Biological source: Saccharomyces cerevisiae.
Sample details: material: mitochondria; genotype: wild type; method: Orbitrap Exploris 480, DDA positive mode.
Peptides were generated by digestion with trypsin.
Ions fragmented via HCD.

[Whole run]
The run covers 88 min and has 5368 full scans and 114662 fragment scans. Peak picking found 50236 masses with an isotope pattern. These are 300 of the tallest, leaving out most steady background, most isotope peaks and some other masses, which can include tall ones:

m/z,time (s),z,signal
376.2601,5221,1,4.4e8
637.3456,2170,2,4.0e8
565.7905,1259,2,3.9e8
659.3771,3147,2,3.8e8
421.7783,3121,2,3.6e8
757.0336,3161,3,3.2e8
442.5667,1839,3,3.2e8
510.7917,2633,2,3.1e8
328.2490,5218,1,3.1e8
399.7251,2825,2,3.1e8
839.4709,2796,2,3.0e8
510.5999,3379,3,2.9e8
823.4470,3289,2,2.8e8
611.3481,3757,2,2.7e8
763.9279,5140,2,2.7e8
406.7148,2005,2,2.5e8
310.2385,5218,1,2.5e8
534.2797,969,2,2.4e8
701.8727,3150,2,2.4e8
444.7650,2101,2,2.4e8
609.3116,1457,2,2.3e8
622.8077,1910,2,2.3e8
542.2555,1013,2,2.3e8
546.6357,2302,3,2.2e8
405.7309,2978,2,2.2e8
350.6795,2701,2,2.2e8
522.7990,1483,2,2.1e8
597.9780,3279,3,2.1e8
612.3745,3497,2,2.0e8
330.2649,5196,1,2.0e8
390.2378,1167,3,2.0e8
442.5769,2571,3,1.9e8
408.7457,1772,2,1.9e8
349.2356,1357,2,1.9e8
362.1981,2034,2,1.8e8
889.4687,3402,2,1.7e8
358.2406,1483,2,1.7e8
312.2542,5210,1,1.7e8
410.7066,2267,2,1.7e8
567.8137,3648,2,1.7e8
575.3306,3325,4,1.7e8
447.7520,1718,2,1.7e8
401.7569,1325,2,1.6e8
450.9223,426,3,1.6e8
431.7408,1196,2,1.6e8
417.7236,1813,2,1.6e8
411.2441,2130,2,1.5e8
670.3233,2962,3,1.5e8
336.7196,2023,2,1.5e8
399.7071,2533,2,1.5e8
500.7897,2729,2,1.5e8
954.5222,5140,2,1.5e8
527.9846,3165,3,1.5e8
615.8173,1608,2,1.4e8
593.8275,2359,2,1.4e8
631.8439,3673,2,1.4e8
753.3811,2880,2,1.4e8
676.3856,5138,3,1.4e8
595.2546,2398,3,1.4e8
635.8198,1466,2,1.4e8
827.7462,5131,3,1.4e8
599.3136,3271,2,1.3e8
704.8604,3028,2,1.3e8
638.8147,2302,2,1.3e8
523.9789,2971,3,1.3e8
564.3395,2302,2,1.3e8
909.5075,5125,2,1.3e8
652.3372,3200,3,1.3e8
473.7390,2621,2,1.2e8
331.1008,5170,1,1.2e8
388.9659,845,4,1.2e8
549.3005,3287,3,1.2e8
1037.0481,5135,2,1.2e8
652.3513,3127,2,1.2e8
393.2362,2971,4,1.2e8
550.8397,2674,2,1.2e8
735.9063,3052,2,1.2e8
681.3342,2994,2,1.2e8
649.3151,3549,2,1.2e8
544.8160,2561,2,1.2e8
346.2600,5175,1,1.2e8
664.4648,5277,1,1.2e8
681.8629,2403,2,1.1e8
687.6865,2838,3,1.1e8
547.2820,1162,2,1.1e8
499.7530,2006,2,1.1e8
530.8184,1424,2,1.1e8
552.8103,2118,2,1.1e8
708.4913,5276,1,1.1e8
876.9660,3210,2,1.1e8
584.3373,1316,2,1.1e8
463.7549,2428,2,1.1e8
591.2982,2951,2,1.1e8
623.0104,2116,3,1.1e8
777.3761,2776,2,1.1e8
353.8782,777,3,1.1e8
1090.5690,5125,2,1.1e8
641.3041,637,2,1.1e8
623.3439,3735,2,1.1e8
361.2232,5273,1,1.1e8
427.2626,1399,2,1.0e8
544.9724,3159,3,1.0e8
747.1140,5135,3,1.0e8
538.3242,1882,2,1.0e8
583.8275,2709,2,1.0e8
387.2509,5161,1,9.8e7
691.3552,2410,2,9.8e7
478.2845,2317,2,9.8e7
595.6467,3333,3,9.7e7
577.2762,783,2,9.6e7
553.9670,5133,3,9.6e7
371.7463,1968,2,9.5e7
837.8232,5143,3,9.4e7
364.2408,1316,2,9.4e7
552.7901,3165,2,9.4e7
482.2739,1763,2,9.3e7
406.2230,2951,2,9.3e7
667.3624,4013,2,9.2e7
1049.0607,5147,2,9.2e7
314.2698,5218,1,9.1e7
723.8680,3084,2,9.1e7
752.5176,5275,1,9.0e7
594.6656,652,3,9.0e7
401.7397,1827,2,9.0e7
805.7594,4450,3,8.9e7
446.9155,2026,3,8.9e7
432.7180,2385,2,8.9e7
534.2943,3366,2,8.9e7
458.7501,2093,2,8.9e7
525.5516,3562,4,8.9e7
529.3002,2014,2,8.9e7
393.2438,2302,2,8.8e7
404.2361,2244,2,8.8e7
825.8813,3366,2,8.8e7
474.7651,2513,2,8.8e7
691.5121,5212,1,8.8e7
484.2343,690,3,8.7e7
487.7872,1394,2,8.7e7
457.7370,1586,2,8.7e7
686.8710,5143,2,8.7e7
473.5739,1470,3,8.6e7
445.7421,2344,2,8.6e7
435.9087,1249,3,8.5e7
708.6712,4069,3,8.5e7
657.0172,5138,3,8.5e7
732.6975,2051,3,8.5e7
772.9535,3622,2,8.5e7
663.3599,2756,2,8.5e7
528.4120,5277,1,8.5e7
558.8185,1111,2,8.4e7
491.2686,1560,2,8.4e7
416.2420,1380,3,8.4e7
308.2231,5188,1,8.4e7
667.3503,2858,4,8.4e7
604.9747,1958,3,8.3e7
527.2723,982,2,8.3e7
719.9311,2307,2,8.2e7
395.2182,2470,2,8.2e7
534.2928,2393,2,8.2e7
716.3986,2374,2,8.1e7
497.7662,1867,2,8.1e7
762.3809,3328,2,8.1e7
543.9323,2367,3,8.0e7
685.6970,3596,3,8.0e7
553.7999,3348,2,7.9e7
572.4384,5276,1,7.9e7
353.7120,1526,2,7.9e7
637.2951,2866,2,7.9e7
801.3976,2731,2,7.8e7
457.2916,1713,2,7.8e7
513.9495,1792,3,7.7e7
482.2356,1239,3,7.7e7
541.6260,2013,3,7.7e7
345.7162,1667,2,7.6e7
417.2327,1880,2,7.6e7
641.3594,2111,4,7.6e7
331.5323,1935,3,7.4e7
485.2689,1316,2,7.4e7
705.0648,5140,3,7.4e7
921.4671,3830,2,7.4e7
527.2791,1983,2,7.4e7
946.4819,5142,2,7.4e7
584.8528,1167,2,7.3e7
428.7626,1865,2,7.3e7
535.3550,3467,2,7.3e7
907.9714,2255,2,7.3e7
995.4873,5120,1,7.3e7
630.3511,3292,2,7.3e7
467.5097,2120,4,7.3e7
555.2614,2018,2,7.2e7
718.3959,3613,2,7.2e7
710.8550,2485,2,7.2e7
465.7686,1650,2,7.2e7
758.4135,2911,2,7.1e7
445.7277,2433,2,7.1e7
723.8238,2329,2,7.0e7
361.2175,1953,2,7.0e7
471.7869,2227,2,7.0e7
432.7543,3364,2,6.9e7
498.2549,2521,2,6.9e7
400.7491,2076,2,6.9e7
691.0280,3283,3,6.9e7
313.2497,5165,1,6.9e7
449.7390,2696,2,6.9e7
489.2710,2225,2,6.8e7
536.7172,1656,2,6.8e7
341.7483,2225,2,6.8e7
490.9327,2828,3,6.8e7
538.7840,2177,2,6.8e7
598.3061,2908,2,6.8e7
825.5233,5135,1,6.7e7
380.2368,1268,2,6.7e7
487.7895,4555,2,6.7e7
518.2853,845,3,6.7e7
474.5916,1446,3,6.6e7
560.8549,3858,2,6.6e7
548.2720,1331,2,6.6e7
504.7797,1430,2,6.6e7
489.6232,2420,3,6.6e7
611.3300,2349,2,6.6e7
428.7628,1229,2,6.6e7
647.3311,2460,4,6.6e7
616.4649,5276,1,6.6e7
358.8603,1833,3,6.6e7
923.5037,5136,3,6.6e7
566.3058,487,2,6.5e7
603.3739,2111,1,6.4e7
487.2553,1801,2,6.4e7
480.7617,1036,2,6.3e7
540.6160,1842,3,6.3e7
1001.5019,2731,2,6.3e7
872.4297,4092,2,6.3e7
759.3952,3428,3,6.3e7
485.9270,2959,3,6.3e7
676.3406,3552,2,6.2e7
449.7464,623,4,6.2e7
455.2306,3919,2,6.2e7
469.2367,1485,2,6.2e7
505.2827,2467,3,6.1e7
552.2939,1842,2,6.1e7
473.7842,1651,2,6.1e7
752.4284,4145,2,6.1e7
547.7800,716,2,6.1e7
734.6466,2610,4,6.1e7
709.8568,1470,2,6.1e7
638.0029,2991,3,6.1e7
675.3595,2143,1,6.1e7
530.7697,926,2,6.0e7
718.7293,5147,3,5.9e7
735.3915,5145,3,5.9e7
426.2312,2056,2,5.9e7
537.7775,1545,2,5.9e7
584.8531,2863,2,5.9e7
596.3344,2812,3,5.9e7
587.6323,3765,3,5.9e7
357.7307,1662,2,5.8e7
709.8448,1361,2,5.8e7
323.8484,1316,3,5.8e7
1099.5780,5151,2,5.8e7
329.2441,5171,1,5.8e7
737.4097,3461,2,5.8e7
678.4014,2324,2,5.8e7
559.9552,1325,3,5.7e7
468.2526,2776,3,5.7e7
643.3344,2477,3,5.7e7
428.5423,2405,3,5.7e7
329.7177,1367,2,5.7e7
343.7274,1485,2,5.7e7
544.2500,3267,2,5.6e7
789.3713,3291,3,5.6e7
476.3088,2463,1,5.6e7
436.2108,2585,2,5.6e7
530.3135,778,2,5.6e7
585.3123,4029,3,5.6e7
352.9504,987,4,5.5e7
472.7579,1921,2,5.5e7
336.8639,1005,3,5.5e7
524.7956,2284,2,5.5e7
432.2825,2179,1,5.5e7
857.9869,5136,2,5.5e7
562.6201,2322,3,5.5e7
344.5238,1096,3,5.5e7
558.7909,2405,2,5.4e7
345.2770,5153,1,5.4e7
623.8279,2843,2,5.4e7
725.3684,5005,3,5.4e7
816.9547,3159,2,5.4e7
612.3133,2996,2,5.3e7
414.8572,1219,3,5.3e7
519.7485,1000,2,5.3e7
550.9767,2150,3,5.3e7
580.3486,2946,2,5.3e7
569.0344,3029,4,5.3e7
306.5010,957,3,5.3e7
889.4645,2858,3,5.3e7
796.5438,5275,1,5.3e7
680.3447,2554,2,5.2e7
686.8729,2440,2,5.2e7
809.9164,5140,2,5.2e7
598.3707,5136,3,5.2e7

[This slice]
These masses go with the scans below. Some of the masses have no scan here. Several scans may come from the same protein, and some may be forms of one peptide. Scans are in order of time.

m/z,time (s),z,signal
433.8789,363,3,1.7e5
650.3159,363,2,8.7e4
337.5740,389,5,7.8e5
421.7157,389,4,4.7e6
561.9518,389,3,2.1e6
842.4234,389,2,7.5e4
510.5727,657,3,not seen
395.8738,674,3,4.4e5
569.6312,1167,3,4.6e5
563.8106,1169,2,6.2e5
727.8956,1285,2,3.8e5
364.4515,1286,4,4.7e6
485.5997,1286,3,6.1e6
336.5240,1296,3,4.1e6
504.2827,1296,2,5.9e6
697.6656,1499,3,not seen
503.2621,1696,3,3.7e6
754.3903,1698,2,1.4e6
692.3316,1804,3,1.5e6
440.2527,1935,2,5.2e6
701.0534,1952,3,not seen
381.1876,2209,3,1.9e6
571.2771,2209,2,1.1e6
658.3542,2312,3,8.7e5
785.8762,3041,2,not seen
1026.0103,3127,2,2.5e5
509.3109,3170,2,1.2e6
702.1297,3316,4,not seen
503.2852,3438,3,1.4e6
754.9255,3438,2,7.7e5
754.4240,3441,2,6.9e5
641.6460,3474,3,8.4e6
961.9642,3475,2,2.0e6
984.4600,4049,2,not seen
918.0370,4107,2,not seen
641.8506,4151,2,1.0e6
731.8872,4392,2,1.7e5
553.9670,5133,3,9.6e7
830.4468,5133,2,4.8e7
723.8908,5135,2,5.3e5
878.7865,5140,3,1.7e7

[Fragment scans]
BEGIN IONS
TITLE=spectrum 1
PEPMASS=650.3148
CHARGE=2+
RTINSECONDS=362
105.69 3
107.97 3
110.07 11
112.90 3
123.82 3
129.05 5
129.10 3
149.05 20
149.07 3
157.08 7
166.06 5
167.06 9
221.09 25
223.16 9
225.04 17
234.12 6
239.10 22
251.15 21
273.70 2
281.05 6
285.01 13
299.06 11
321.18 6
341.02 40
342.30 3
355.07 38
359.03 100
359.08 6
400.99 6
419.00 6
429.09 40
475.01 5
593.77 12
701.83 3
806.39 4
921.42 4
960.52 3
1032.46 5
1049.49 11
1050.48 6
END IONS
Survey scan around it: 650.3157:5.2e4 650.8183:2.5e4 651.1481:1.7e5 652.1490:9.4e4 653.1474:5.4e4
Sequence: LHQDNEIESSK
Confidence: 99%
Other candidates: none found
Protein: Succinate dehydrogenase assembly factor 3, mitochondrial (SDH7, Q04401)
Fragment matches:
m/z 110.07: imm. H
m/z 129.10: y(1)-18
m/z 223.16: a(2)
m/z 251.15: b(2)
m/z 321.18: y(3)
m/z 593.77: y(10)^2
m/z 806.39: y(7)
m/z 921.42: y(8)
m/z 1032.46: y(9)-17
m/z 1049.49: y(9)

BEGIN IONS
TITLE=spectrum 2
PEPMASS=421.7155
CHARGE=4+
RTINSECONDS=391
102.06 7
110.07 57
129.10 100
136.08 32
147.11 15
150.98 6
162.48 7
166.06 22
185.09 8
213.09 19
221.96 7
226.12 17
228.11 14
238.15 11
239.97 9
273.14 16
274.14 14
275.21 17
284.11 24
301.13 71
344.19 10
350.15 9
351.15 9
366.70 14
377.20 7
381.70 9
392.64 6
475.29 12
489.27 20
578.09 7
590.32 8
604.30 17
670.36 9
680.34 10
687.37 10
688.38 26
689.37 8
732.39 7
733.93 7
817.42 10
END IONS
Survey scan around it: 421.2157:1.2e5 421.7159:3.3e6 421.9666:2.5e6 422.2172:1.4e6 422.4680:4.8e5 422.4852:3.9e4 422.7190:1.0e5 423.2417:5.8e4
Sequence: YHPDINKEPDAEKK
Confidence: 90%
Other candidates: none found
Protein: DnaJ homolog 1, mitochondrial (MDJ1, P35191)
Fragment matches:
m/z 102.06: imm. E
m/z 110.07: imm. H
m/z 129.10: y(1)-18
m/z 136.08: imm. Y
m/z 147.11: y(1)
m/z 238.15: y(4)^2
m/z 273.14: a(2)
m/z 275.21: y(2)
m/z 301.13: b(2)
m/z 344.19: y(6)^2
m/z 350.15: internal HPD
m/z 475.29: y(4)
m/z 590.32: y(5)
m/z 687.37: y(6)

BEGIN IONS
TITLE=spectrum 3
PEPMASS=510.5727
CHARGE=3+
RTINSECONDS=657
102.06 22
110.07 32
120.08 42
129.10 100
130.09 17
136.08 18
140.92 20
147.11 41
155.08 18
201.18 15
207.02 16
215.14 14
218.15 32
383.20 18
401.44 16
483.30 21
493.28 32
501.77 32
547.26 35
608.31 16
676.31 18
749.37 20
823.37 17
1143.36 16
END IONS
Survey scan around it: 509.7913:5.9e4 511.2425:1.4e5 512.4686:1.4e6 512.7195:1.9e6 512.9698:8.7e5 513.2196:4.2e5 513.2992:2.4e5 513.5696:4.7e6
Sequence: no reliable match

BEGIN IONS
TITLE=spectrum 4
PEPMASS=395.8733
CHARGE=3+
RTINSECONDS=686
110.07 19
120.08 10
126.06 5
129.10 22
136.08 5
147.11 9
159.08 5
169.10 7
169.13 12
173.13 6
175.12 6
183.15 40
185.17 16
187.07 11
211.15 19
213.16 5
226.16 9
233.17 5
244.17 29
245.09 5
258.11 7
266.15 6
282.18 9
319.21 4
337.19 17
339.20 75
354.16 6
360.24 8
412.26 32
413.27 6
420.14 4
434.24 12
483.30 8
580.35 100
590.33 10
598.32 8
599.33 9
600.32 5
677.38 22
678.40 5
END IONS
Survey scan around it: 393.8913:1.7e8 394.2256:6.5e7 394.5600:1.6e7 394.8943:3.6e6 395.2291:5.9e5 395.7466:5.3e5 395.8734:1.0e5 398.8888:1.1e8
Sequence: no peptide assigned

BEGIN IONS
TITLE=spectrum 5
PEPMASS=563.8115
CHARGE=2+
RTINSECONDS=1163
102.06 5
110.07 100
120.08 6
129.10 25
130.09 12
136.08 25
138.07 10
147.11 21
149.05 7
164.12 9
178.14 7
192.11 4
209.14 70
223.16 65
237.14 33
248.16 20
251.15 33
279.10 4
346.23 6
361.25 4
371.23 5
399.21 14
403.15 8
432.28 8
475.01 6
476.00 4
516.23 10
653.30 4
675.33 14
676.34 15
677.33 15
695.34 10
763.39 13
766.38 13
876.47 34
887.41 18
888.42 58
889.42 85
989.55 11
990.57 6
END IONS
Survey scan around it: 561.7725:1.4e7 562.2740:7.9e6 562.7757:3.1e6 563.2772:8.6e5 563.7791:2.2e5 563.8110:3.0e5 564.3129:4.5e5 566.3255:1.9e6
Sequence: HIISEDALTK
Confidence: 99%
Other candidates: none found
Protein: Mitochondrial import inner membrane translocase subunit TIM54 (TIM54, P47045)
Fragment matches:
m/z 102.06: imm. E
m/z 110.07: imm. H
m/z 129.10: y(1)-18
m/z 130.09: y(1)-17
m/z 147.11: y(1)
m/z 223.16: a(2)
m/z 248.16: y(2)
m/z 251.15: b(2)
m/z 346.23: b(3)-18
m/z 361.25: y(3)
m/z 403.15: internal SEDA
m/z 432.28: y(4)
m/z 677.33: b(6)-18
m/z 695.34: b(6)
m/z 763.39: y(7)
m/z 766.38: b(7)
m/z 876.47: y(8)
m/z 989.55: y(9)

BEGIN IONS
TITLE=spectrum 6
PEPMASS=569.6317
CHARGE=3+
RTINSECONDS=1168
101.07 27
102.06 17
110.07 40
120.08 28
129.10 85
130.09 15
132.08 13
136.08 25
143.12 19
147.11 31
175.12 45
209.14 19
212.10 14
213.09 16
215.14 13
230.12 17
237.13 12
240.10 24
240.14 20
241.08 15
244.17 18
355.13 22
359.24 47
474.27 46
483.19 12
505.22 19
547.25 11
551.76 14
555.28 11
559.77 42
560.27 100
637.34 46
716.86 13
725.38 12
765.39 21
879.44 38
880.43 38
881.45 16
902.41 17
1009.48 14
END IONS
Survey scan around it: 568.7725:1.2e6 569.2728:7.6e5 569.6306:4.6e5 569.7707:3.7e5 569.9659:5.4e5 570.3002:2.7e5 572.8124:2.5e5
Sequence: KELLDAQSDREFQK
Confidence: 60%
Other candidates: none of these (prob. 40%)
Protein: tRNA-splicing endonuclease subunit SEN54 (SEN54, Q02825), if the peptide is right
Fragment matches:
m/z 101.07: imm. Q
m/z 102.06: imm. E
m/z 120.08: imm. F
m/z 129.10: y(1)-18
m/z 130.09: y(1)-17
m/z 147.11: y(1)
m/z 240.14: b(2)-18
m/z 716.86: b(12)^2
m/z 725.38: y(12)^2
Probable second peptide in the scan: QENQYDALR/2 at m/z 568.77, with y(1) 175.12, y(3) 359.24, y(4) 474.27, y(6) 765.39, y(7) 879.44

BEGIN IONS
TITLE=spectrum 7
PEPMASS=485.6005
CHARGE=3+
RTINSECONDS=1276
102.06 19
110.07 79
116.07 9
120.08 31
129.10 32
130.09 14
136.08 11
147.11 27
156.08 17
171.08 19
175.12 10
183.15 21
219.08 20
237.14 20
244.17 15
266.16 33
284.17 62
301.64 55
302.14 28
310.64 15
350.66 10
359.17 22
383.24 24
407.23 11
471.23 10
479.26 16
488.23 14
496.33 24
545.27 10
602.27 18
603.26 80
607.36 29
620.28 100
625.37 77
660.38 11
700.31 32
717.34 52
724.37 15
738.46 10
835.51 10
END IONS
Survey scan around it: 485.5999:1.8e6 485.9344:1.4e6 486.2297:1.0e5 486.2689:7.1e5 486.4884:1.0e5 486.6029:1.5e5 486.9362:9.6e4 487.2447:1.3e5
Sequence: QYRGDPIEIVHK
Confidence: 99%
Other candidates: none found
Protein: DnaJ homolog 1, mitochondrial (MDJ1, P35191)
Fragment matches:
m/z 102.06: imm. E
m/z 110.07: imm. H
m/z 129.10: y(1)-18
m/z 130.09: y(1)-17
m/z 136.08: imm. Y
m/z 147.11: y(1)
m/z 237.14: internal VH
m/z 266.16: y(2)-18
m/z 284.17: y(2)
m/z 301.64: b(5)-18^2
m/z 310.64: b(5)^2
m/z 350.66: b(6)-17^2
m/z 359.17: b(6)^2
m/z 383.24: y(3)
m/z 471.23: b(8)-18^2
m/z 479.26: internal EIVH
m/z 488.23: b(4)-17
m/z 496.33: y(4)
m/z 602.27: b(5)-18
m/z 603.26: b(5)-17
m/z 607.36: y(5)-18
m/z 620.28: b(5)
m/z 625.37: y(5)
m/z 700.31: b(6)-17
m/z 717.34: b(6)
m/z 835.51: y(7)

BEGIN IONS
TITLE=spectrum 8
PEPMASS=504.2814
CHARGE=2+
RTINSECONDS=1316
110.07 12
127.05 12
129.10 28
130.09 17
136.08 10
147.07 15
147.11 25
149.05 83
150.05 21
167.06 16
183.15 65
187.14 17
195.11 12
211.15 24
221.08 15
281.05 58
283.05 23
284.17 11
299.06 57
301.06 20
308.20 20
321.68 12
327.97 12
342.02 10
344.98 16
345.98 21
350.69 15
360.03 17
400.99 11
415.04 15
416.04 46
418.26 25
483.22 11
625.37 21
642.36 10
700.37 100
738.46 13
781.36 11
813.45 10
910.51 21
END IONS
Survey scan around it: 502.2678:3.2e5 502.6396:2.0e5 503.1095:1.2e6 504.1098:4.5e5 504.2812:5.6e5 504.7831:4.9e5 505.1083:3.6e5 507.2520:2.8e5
Relative to scan 7, the neutral mass is about 447.23 Da lighter. Recurring here: that scan's y(1), y(2) and y(5).
Sequence: GDPIEIVHK
Confidence: 90%
Other candidates: none found
Protein: DnaJ homolog 1, mitochondrial (MDJ1, P35191)
Fragment matches:
m/z 110.07: imm. H
m/z 129.10: y(1)-18
m/z 130.09: y(1)-17
m/z 147.11: y(1)
m/z 284.17: y(2)
m/z 418.26: y(7)^2
m/z 625.37: y(5)
m/z 738.46: y(6)

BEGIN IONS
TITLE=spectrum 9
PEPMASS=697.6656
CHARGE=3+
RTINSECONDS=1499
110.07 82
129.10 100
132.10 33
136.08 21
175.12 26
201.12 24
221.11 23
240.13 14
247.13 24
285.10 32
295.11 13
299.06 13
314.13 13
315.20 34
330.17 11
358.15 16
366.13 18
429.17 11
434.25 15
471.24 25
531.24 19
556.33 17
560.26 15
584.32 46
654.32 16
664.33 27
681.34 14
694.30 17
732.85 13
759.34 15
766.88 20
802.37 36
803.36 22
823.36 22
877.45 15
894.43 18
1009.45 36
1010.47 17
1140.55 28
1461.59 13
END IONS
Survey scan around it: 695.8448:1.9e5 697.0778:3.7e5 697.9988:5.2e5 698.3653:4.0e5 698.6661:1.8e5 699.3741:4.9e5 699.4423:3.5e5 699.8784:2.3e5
Sequence: HM[+15.9949]FVYEKPPKEEPESDI
Confidence: 99%
Other candidates: none found
Protein: Mitochondrial import inner membrane translocase subunit TIM54 (TIM54, P47045)
Fragment matches:
m/z 110.07: imm. H
m/z 132.10: y(1)
m/z 136.08: imm. Y
m/z 221.11: b(2)-64
m/z 247.13: y(2)
m/z 285.10: b(2)
m/z 314.13: internal PES
m/z 531.24: b(4)
m/z 560.26: y(5)
m/z 694.30: b(5)
m/z 823.36: b(6)
m/z 1140.55: y(10)

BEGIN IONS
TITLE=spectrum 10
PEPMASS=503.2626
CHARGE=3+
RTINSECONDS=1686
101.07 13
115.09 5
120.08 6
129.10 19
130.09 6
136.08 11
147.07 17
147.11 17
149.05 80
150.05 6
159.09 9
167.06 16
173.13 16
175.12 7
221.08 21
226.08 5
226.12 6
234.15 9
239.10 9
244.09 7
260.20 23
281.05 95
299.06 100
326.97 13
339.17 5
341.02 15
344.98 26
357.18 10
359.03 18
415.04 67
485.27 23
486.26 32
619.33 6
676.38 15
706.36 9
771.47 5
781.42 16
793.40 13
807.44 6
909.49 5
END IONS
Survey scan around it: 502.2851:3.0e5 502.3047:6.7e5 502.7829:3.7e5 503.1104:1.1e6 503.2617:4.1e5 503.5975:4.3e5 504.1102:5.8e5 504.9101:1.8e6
Sequence: WKDATLSSETLEK
Confidence: 90%
Other candidates: none found
Protein: Succinate dehydrogenase assembly factor 3, mitochondrial (SDH7, Q04401)
Fragment matches:
m/z 129.10: y(1)-18
m/z 130.09: y(1)-17
m/z 147.11: y(1)
m/z 159.09: imm. W
m/z 619.33: y(5)
m/z 706.36: y(6)
m/z 793.40: y(7)

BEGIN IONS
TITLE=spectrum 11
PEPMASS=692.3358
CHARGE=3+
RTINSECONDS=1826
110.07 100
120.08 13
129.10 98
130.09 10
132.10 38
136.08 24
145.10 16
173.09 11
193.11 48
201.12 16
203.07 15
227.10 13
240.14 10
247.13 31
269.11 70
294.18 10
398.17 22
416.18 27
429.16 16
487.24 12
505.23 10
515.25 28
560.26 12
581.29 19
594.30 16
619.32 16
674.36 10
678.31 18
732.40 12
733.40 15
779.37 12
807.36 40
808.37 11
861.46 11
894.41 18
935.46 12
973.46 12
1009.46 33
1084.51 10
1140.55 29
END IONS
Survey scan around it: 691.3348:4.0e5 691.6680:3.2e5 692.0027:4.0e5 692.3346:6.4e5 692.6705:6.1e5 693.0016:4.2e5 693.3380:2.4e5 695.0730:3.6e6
Relative to scan 9, this peptide measures about 15.99 Da lighter. Shared peaks include that scan's y(1), y(2), y(5) and y(10). Moved by the same mass: that scan's b(2) to 269.11, b(4) to 515.25, b(5) to 678.31, b(6) to 807.36.
Sequence: HMFVYEKPPKEEPESDI
Confidence: 99%
Other candidates: none found
Protein: Mitochondrial import inner membrane translocase subunit TIM54 (TIM54, P47045)
Fragment matches:
m/z 110.07: imm. H
m/z 120.08: imm. F
m/z 132.10: y(1)
m/z 136.08: imm. Y
m/z 203.07: internal SD
m/z 227.10: internal EP
m/z 247.13: y(2)
m/z 269.11: b(2)
m/z 398.17: b(3)-18
m/z 416.18: b(3)
m/z 429.16: internal PESD
m/z 515.25: b(4)
m/z 560.26: y(5)
m/z 581.29: internal PPKEE
m/z 678.31: b(5)
m/z 807.36: b(6)
m/z 935.46: b(7)
m/z 1140.55: y(10)

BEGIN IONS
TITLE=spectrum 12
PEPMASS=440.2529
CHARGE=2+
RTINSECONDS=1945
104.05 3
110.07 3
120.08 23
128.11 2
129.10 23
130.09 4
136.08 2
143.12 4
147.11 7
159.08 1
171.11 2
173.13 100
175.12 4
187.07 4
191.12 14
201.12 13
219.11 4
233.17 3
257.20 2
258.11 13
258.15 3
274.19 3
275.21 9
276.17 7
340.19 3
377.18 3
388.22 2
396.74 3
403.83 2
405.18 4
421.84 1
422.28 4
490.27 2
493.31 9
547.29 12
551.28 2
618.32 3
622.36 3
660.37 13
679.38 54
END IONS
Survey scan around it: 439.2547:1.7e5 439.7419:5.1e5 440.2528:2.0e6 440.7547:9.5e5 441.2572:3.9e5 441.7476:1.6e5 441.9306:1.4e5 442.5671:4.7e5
Sequence: SLGEAFKK
Confidence: 99%
Other candidates: none found
Protein: Cytochrome b-c1 complex subunit 1, mitochondrial (COR1, P07256)
Fragment matches:
m/z 120.08: imm. F
m/z 129.10: y(1)-18
m/z 130.09: y(1)-17
m/z 143.12: internal LG-28
m/z 147.11: y(1)
m/z 159.08: internal GE-28
m/z 171.11: internal LG
m/z 173.13: a(2)
m/z 187.07: internal GE
m/z 191.12: internal AF-28
m/z 201.12: b(2)
m/z 219.11: internal AF
m/z 257.20: y(2)-18
m/z 258.11: internal GEA
m/z 258.15: b(3)
m/z 275.21: y(2)
m/z 276.17: internal FK
m/z 340.19: y(6)^2
m/z 388.22: y(7)-17^2
m/z 396.74: y(7)^2
m/z 405.18: internal GEAF
m/z 422.28: y(3)
m/z 493.31: y(4)
m/z 622.36: y(5)
m/z 679.38: y(6)

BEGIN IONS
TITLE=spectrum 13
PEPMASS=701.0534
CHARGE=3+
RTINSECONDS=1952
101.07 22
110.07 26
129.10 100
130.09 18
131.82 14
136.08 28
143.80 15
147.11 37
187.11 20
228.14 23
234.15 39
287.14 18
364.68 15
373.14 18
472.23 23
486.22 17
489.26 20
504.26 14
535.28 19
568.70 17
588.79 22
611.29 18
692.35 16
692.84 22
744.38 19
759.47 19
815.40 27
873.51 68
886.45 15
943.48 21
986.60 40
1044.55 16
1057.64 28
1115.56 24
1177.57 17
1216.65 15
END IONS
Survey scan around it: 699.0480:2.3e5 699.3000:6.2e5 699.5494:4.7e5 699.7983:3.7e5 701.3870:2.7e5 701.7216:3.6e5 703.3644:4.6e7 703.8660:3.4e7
Sequence: KTMQPGTAAGTAINEEILKK
Confidence: 99%
Other candidates: none found
Protein: DnaJ homolog 1, mitochondrial (MDJ1, P35191)
Fragment matches:
m/z 101.07: imm. Q
m/z 129.10: y(1)-18
m/z 130.09: y(1)-17
m/z 147.11: y(1)
m/z 228.14: internal IN
m/z 373.14: internal NEE
m/z 472.23: b(4)-17
m/z 486.22: internal INEE
m/z 489.26: b(4)
m/z 744.38: b(7)
m/z 759.47: y(6)
m/z 815.40: b(8)
m/z 873.51: y(7)
m/z 886.45: b(9)
m/z 943.48: b(10)
m/z 986.60: y(8)
m/z 1057.64: y(9)
m/z 1115.56: b(12)

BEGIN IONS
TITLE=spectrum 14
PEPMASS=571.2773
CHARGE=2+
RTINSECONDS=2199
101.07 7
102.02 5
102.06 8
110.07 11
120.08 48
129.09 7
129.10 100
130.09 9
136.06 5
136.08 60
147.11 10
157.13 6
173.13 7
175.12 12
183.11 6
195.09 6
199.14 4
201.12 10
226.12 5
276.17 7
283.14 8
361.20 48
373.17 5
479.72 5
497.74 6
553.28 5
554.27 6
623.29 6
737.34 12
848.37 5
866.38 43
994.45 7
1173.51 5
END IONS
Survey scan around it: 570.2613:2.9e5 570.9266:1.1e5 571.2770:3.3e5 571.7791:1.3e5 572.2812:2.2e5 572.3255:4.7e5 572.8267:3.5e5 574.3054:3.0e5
Sequence: FKENFDWR
Confidence: 99%
Other candidates: none found
Protein: Mitochondrial import inner membrane translocase subunit TIM54 (TIM54, P47045)
Fragment matches:
m/z 102.06: imm. E
m/z 120.08: imm. F
m/z 175.12: y(1)
m/z 276.17: b(2)
m/z 361.20: y(2)
m/z 497.74: y(7)^2
m/z 623.29: y(4)
m/z 737.34: y(5)
m/z 848.37: y(6)-18
m/z 866.38: y(6)

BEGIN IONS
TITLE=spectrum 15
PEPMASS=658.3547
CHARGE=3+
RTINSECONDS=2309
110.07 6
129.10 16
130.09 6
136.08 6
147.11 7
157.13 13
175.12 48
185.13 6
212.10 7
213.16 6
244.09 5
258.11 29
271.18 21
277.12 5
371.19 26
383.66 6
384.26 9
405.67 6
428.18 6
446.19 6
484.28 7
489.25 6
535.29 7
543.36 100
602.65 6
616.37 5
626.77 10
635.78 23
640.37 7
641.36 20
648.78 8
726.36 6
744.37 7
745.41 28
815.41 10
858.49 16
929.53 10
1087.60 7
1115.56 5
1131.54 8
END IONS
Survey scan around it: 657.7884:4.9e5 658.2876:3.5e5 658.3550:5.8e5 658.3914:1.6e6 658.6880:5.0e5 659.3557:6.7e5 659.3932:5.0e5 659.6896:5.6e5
Compared with scan 13, the neutral mass is about 128.10 Da lighter. Recurring here: scan 13's b(4), b(7), b(8), b(12) and y(1). Shifted by that mass: that scan's y(7) to 745.41 (y(6) here), y(8) to 858.49 (y(7) here), y(9) to 929.53 (y(8) here).
Sequence: KTMQPGTAAGTAINEEILK
Confidence: 90%
Other candidates: none found
Protein: DnaJ homolog 1, mitochondrial (MDJ1, P35191)
Fragment matches:
m/z 129.10: y(1)-18
m/z 130.09: y(1)-17
m/z 147.11: y(1)
m/z 489.25: b(4)
m/z 726.36: b(7)-18
m/z 744.37: b(7)
m/z 745.41: y(6)
m/z 815.41: b(8)
m/z 858.49: y(7)
m/z 929.53: y(8)
m/z 1087.60: y(10)
m/z 1115.56: b(12)

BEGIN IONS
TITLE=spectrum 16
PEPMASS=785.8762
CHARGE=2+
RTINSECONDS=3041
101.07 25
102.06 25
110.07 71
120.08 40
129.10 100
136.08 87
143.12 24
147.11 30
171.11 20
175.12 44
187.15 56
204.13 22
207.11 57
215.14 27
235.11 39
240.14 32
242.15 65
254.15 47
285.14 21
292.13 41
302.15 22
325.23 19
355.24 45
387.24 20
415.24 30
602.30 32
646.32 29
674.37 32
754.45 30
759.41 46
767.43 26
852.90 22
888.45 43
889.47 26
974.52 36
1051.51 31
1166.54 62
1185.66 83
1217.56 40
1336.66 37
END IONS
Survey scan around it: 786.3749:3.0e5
Sequence: YAGLDYELVQEDR
Confidence: 99%
Other candidates: none found
Protein: Mitochondrial import inner membrane translocase subunit TIM54 (TIM54, P47045)
Fragment matches:
m/z 101.07: imm. Q
m/z 102.06: imm. E
m/z 136.08: imm. Y
m/z 175.12: y(1)
m/z 207.11: a(2)
m/z 235.11: b(2)
m/z 242.15: internal AGL
m/z 292.13: b(3)
m/z 646.32: y(5)
m/z 759.41: y(6)
m/z 888.45: y(7)
m/z 1051.51: y(8)
m/z 1166.54: y(9)
m/z 1336.66: y(11)

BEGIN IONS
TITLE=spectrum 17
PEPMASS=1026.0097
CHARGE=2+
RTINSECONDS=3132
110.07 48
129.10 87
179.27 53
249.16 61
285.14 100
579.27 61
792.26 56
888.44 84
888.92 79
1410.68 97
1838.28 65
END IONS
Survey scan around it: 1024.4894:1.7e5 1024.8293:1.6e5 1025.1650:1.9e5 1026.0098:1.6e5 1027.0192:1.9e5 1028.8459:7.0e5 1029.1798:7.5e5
Sequence: KFHDLQNAYEILSDETK
Confidence: 60%
Other candidates: none of these (prob. 40%)
Protein: DnaJ homolog 1, mitochondrial (MDJ1, P35191), if the peptide is right
Fragment matches:
m/z 110.07: imm. H
m/z 129.10: y(1)-18
m/z 579.27: y(5)
m/z 888.44: y(15)^2
m/z 1410.68: y(12)

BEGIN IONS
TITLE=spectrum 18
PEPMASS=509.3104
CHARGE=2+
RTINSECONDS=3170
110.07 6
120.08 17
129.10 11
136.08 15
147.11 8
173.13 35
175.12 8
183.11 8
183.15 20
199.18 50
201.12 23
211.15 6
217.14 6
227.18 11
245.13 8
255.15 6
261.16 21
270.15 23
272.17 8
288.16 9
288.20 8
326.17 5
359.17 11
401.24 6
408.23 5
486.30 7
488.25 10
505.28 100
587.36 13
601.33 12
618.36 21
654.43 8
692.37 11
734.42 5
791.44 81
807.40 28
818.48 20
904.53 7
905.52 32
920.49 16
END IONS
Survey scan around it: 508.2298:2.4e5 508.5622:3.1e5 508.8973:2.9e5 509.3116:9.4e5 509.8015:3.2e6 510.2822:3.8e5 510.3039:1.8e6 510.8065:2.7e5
Sequence: LIGFTTIPR
Confidence: 99%
Other candidates: none found
Protein: Mitochondrial import inner membrane translocase subunit TIM54 (TIM54, P47045)
Fragment matches:
m/z 120.08: imm. F
m/z 175.12: y(1)
m/z 199.18: a(2)
m/z 227.18: b(2)
m/z 255.15: y(2)-17
m/z 272.17: y(2)
m/z 486.30: y(4)
m/z 587.36: y(5)
m/z 734.42: y(6)
m/z 791.44: y(7)
m/z 904.53: y(8)

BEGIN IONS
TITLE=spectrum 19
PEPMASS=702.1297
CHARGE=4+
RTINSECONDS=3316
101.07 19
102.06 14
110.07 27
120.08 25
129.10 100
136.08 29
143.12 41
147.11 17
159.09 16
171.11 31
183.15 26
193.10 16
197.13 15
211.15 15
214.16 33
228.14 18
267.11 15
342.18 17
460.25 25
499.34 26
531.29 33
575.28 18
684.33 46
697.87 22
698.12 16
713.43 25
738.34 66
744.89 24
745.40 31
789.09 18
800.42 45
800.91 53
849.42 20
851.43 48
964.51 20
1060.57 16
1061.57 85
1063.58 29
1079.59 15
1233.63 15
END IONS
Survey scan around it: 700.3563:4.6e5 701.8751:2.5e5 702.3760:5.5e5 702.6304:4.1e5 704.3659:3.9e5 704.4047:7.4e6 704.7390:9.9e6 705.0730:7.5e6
Sequence: QILSHATDLVKPLAEESMEVDKVPR
Confidence: 60%
Other candidates: none of these (prob. 40%)
Protein: Mitochondrial import inner membrane translocase subunit TIM54 (TIM54, P47045), if the peptide is right
Fragment matches:
m/z 101.07: a(1)
m/z 102.06: imm. E
m/z 110.07: imm. H
m/z 214.16: a(2)
m/z 499.34: y(4)
m/z 531.29: b(10)-17^2
m/z 697.87: parent-17^4
m/z 698.12: parent-17^4 M+1
m/z 713.43: y(6)
m/z 800.42: y(14)^2
m/z 800.91: y(14)^2 M+1
m/z 849.42: b(8)-17
m/z 1060.57: b(10)-18
m/z 1061.57: b(10)-17
Probable second peptide in the scan: GLGNPLLYDGVER/2 at m/z 701.87, with b(2) 171.11, y(4) 460.25, y(5) 575.28, y(6) 738.34, y(8) 964.51

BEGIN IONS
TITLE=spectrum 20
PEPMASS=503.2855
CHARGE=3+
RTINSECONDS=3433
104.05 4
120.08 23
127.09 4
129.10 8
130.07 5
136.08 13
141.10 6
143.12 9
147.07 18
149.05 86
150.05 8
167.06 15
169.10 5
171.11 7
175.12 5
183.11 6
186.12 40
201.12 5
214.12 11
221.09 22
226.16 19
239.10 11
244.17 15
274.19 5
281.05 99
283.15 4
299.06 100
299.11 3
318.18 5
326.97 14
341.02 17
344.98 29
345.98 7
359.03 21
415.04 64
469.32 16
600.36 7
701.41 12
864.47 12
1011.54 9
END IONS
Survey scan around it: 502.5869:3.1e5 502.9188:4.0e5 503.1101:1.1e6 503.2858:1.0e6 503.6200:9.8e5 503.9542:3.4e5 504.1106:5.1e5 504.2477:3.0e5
Sequence: NVIGIFYTMPKPK
Confidence: 99%
Other candidates: none found
Protein: Mitochondrial import inner membrane translocase subunit TIM54 (TIM54, P47045)
Fragment matches:
m/z 104.05: imm. M
m/z 120.08: imm. F
m/z 129.10: y(1)-18
m/z 136.08: imm. Y
m/z 186.12: a(2)
m/z 214.12: b(2)
m/z 226.16: y(2)-18
m/z 244.17: y(2)
m/z 318.18: internal GIF
m/z 469.32: y(4)
m/z 701.41: y(6)
m/z 864.47: y(7)
m/z 1011.54: y(8)

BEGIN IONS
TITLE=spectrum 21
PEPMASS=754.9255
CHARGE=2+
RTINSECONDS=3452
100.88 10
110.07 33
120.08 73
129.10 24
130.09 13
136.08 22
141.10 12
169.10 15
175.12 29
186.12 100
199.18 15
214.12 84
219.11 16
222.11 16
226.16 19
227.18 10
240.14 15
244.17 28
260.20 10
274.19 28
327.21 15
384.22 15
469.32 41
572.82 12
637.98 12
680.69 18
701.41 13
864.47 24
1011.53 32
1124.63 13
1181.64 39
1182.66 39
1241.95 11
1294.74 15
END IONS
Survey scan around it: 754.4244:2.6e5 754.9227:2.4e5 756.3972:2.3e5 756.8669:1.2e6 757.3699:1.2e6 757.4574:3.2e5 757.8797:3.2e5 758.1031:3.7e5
Sequence: NVIGIFYTMPKPK as its M+1 isotope
Confidence: 99%
Other candidates: none found
Protein: Mitochondrial import inner membrane translocase subunit TIM54 (TIM54, P47045)
Fragment matches:
m/z 120.08: imm. F
m/z 129.10: y(1)-18
m/z 130.09: y(1)-17
m/z 136.08: imm. Y
m/z 186.12: a(2)
m/z 214.12: b(2)
m/z 226.16: y(2)-18
m/z 244.17: y(2)
m/z 327.21: b(3)
m/z 384.22: b(4)
m/z 469.32: y(4)
m/z 701.41: y(6)
m/z 864.47: y(7)
m/z 1011.53: y(8)
m/z 1124.63: y(9)
m/z 1181.64: y(10)
m/z 1294.74: y(11)

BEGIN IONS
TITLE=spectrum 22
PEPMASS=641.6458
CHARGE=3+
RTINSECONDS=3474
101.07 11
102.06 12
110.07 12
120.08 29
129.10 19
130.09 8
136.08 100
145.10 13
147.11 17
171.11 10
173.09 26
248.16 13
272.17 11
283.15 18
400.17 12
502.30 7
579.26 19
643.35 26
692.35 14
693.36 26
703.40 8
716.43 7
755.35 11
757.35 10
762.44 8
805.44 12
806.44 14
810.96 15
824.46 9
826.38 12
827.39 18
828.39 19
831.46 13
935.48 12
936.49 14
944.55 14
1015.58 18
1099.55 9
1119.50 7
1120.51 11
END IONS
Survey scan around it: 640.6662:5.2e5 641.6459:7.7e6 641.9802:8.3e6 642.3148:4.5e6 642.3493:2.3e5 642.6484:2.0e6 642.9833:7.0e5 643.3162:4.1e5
Sequence: FHDLQNAYEILSDETK
Confidence: 99%
Other candidates: none found
Protein: DnaJ homolog 1, mitochondrial (MDJ1, P35191)
Fragment matches:
m/z 101.07: imm. Q
m/z 102.06: imm. E
m/z 110.07: imm. H
m/z 120.08: imm. F
m/z 129.10: y(1)-18
m/z 130.09: y(1)-17
m/z 136.08: imm. Y
m/z 147.11: y(1)
m/z 248.16: y(2)
m/z 400.17: b(3)
m/z 579.26: y(5)
m/z 692.35: y(6)
m/z 755.35: b(6)
m/z 805.44: y(7)

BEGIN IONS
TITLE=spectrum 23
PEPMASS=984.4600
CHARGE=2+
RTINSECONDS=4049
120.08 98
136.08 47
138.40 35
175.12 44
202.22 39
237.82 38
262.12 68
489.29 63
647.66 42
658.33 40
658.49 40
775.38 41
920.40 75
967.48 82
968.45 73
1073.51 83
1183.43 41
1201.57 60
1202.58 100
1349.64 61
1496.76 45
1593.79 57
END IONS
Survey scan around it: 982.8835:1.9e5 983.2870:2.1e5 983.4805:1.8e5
Sequence: FNNPFFQSGYNYSNLR
Confidence: 90%
Other candidates: none found
Protein: Mitochondrial magnesium exporter 1 (MME1, Q03829)
Fragment matches:
m/z 120.08: imm. F
m/z 136.08: imm. Y
m/z 175.12: y(1)
m/z 262.12: b(2)
m/z 489.29: y(4)
m/z 968.45: y(8)-18
m/z 1073.51: y(9)
m/z 1201.57: y(10)

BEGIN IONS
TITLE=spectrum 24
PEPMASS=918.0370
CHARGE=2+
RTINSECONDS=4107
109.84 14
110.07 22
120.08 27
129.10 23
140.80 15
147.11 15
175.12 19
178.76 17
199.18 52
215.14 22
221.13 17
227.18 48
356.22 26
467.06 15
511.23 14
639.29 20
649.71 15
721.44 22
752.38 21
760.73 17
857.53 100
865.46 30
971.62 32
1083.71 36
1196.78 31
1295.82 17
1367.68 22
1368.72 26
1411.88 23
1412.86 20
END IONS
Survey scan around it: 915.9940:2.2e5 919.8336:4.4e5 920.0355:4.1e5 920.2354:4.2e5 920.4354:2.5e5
Sequence: ATHNSQLLLPPLVLYR
Confidence: 90%
Other candidates: none found
Protein: Succinate dehydrogenase assembly factor 3, mitochondrial (SDH7, Q04401)
Fragment matches:
m/z 110.07: imm. H
m/z 175.12: y(1)
m/z 199.18: internal LL-28
m/z 227.18: internal LL
m/z 511.23: b(5)
m/z 639.29: b(6)
m/z 752.38: b(7)
m/z 857.53: y(7)
m/z 865.46: b(8)
m/z 1083.71: y(9)
m/z 1196.78: y(10)
m/z 1411.88: y(12)

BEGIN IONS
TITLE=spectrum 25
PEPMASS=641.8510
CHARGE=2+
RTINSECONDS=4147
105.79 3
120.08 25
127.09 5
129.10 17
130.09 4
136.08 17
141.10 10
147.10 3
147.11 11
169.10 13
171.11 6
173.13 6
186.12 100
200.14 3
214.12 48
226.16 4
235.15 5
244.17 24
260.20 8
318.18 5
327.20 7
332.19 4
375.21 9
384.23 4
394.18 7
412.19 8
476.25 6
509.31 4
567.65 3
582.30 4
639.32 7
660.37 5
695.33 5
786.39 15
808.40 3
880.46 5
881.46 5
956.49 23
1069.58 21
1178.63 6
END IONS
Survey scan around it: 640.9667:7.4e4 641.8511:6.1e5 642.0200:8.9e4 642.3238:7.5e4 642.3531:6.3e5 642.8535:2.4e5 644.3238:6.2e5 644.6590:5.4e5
Against scan 20, the neutral mass is about 225.15 Da lighter. Recurring here: scan 20's b(2) and y(2). Shifted by that mass: scan 20's y(6) to 476.25 (y(4) here), y(7) to 639.32 (y(5) here), y(8) to 786.39 (y(6) here).
Sequence: NVIGIFYTMPK
Confidence: 99%
Other candidates: none found
Protein: Mitochondrial import inner membrane translocase subunit TIM54 (TIM54, P47045)
Fragment matches:
m/z 120.08: imm. F
m/z 129.10: y(1)-18
m/z 130.09: y(1)-17
m/z 136.08: imm. Y
m/z 147.11: y(1)
m/z 171.11: internal IG
m/z 186.12: a(2)
m/z 214.12: b(2)
m/z 226.16: y(2)-18
m/z 244.17: y(2)
m/z 318.18: internal GIF
m/z 327.20: b(3)
m/z 375.21: y(3)
m/z 384.23: b(4)
m/z 394.18: internal FYT-18
m/z 412.19: internal FYT
m/z 476.25: y(4)
m/z 639.32: y(5)
m/z 786.39: y(6)
m/z 881.46: y(7)-18
m/z 956.49: y(8)
m/z 1069.58: y(9)

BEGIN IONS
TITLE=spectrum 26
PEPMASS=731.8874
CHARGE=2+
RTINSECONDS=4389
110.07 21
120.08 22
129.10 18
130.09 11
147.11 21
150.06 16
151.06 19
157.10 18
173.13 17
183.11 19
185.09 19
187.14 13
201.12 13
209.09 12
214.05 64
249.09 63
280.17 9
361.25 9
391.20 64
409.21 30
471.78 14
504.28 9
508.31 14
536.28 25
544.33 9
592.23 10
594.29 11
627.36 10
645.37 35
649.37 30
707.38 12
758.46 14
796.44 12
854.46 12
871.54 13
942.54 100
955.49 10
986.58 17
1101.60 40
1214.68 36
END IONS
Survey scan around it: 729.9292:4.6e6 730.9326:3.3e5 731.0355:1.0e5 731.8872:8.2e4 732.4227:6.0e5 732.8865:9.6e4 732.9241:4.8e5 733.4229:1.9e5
Sequence: TM[+15.9949]IDDLIHFTLK
Confidence: 99%
Other candidates: none found
Protein: Cytochrome b-c1 complex subunit 1, mitochondrial (COR1, P07256)
Fragment matches:
m/z 110.07: imm. H
m/z 120.08: imm. F
m/z 129.10: y(1)-18
m/z 130.09: y(1)-17
m/z 147.11: y(1)
m/z 185.09: b(2)-64
m/z 249.09: b(2)
m/z 361.25: y(3)
m/z 508.31: y(4)
m/z 592.23: b(5)
m/z 627.36: y(5)-18
m/z 645.37: y(5)
m/z 758.46: y(6)
m/z 871.54: y(7)
m/z 986.58: y(8)
m/z 1101.60: y(9)
m/z 1214.68: y(10)

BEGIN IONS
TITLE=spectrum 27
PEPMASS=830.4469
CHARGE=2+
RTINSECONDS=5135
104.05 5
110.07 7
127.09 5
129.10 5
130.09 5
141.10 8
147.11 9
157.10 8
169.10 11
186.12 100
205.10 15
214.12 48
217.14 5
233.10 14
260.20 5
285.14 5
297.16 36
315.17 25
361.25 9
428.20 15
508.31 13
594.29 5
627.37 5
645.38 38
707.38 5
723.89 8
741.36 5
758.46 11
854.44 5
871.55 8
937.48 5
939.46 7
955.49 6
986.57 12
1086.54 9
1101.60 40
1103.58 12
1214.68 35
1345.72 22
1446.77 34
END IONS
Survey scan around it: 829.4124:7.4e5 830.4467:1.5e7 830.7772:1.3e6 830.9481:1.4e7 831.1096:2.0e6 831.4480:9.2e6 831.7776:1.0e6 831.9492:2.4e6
Against scan 26, this peptide measures about 197.12 Da heavier. Recurring here: scan 26's y(3), y(4), y(5), y(6), y(7), y(8), y(9) and y(10).
Sequence: NVTMIDDLIHFTLK
Confidence: 99%
Other candidates: none found
Protein: Cytochrome b-c1 complex subunit 1, mitochondrial (COR1, P07256)
Fragment matches:
m/z 104.05: imm. M
m/z 110.07: imm. H
m/z 129.10: y(1)-18
m/z 130.09: y(1)-17
m/z 147.11: y(1)
m/z 186.12: a(2)
m/z 205.10: internal TM-28
m/z 214.12: b(2)
m/z 233.10: internal TM
m/z 260.20: y(2)
m/z 285.14: internal HF
m/z 297.16: b(3)-18
m/z 315.17: b(3)
m/z 361.25: y(3)
m/z 428.20: b(4)-18
m/z 508.31: y(4)
m/z 627.37: y(5)-18
m/z 645.38: y(5)
m/z 723.89: y(12)^2
m/z 758.46: y(6)
m/z 871.55: y(7)
m/z 986.57: y(8)
m/z 1101.60: y(9)
m/z 1214.68: y(10)
m/z 1345.72: y(11)
m/z 1446.77: y(12)

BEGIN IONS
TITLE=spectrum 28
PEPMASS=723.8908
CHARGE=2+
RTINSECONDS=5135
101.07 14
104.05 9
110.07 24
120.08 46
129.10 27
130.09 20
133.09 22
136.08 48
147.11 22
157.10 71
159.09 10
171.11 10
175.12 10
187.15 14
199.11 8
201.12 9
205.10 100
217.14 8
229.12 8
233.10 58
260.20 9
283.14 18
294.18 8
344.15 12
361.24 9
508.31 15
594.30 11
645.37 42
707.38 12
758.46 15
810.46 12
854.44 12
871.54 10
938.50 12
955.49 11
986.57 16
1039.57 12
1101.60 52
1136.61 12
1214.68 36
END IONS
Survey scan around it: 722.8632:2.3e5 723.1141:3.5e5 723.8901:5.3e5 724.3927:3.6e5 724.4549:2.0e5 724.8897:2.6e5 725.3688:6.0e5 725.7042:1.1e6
Compared with scan 26, the neutral mass is about 15.99 Da lighter. Recurring here: that scan's y(3), y(4), y(5), y(6), y(7), y(8), y(9) and y(10). Moved by the same mass: scan 26's b(2) to 233.10.
Sequence: TMIDDLIHFTLK
Confidence: 99%
Other candidates: none found
Protein: Cytochrome b-c1 complex subunit 1, mitochondrial (COR1, P07256)
Fragment matches:
m/z 104.05: imm. M
m/z 110.07: imm. H
m/z 120.08: imm. F
m/z 129.10: y(1)-18
m/z 130.09: y(1)-17
m/z 147.11: y(1)
m/z 201.12: internal ID-28
m/z 205.10: a(2)
m/z 229.12: internal ID
m/z 233.10: b(2)
m/z 260.20: y(2)
m/z 344.15: internal IDD
m/z 361.24: y(3)
m/z 508.31: y(4)
m/z 594.30: b(10)^2
m/z 645.37: y(5)
m/z 758.46: y(6)
m/z 871.54: y(7)
m/z 986.57: y(8)
m/z 1101.60: y(9)
m/z 1214.68: y(10)

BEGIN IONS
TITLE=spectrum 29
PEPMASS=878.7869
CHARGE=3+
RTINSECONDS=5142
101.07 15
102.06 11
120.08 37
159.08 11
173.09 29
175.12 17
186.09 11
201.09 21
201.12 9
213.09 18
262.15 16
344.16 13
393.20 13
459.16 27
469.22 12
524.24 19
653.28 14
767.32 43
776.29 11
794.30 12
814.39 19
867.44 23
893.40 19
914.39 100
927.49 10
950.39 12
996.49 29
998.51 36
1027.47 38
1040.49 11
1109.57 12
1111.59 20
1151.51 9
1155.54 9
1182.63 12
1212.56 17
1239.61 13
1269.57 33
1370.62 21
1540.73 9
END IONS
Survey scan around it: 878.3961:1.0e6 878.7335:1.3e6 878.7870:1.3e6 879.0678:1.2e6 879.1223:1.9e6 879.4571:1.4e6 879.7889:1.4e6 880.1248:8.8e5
Sequence: RLWDQDIAIAGTGQIEGLLDYMR
Confidence: 90%
Other candidates: none found
Protein: Cytochrome b-c1 complex subunit 1, mitochondrial (COR1, P07256)
Fragment matches:
m/z 101.07: imm. Q
m/z 102.06: imm. E
m/z 175.12: y(1)
m/z 469.22: y(3)
m/z 814.39: b(6)
m/z 867.44: y(7)
m/z 996.49: y(8)
m/z 998.51: b(8)
m/z 1109.57: y(9)
m/z 1111.59: b(9)
m/z 1182.63: b(10)
m/z 1239.61: y(22)^2

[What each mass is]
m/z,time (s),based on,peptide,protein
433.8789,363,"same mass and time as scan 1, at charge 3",LHQDNEIESSK,SDH7
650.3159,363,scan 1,LHQDNEIESSK,SDH7
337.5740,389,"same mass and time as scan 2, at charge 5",YHPDINKEPDAEKK,MDJ1
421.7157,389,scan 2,YHPDINKEPDAEKK,MDJ1
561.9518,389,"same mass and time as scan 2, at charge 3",YHPDINKEPDAEKK,MDJ1
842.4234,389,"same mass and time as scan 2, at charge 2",YHPDINKEPDAEKK,MDJ1
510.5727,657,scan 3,no label,-
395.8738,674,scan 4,no label,-
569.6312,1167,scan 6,KELLDAQSDREFQK (uncertain),"SEN54, if the peptide is right"
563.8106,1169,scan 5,HIISEDALTK,TIM54
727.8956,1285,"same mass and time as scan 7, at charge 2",QYRGDPIEIVHK,MDJ1
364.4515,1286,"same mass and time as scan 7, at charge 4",QYRGDPIEIVHK,MDJ1
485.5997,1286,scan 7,QYRGDPIEIVHK,MDJ1
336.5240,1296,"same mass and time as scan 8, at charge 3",GDPIEIVHK,MDJ1
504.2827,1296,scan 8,GDPIEIVHK,MDJ1
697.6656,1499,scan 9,HM[+15.9949]FVYEKPPKEEPESDI,TIM54
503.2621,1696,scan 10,WKDATLSSETLEK,SDH7
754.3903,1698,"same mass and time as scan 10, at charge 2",WKDATLSSETLEK,SDH7
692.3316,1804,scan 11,HMFVYEKPPKEEPESDI,TIM54
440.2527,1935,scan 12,SLGEAFKK,COR1
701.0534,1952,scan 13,KTMQPGTAAGTAINEEILKK,MDJ1
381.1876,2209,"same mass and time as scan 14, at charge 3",FKENFDWR,TIM54
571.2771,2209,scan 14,FKENFDWR,TIM54
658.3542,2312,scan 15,KTMQPGTAAGTAINEEILK,MDJ1
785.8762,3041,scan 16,YAGLDYELVQEDR,TIM54
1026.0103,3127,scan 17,KFHDLQNAYEILSDETK (uncertain),"MDJ1, if the peptide is right"
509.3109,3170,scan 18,LIGFTTIPR,TIM54
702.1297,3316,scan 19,QILSHATDLVKPLAEESMEVDKVPR (uncertain),"TIM54, if the peptide is right"
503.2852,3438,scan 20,NVIGIFYTMPKPK,TIM54
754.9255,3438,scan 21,NVIGIFYTMPKPK as its M+1 isotope,TIM54
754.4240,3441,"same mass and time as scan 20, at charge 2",NVIGIFYTMPKPK,TIM54
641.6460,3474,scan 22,FHDLQNAYEILSDETK,MDJ1
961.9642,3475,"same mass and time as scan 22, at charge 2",FHDLQNAYEILSDETK,MDJ1
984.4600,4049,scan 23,FNNPFFQSGYNYSNLR,MME1
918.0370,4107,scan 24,ATHNSQLLLPPLVLYR,SDH7
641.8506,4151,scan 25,NVIGIFYTMPK,TIM54
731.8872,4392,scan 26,TM[+15.9949]IDDLIHFTLK,COR1
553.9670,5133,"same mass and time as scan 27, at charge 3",NVTMIDDLIHFTLK,COR1
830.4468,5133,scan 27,NVTMIDDLIHFTLK,COR1
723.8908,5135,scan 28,TMIDDLIHFTLK,COR1
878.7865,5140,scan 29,RLWDQDIAIAGTGQIEGLLDYMR,COR1

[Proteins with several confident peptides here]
- Scans 1, 10 and 24: 3 peptides of Succinate dehydrogenase assembly factor 3, mitochondrial (SDH7, Q04401). These scans cover residues 13-28, 84-96 and 115-125 of its 133 residues.
- Scans 2, 7, 8, 13, 15 and 22: 6 peptides of DnaJ homolog 1, mitochondrial (MDJ1, P35191). These scans cover residues 88-117, 196-207 and 455-474 of its 511 residues. Scan 17 may belong here too.
- Scans 5, 9, 11, 14, 16, 18, 20, 21 and 25: 7 peptides of Mitochondrial import inner membrane translocase subunit TIM54 (TIM54, P47045). These scans cover residues 116-128, 202-232, 379-387 and 462-478 of its 478 residues. Scan 19 may belong here too.
- Scans 12, 26, 27, 28 and 29: 4 peptides of Cytochrome b-c1 complex subunit 1, mitochondrial (COR1, P07256). These scans cover residues 336-349, 402-409 and 425-447 of its 457 residues.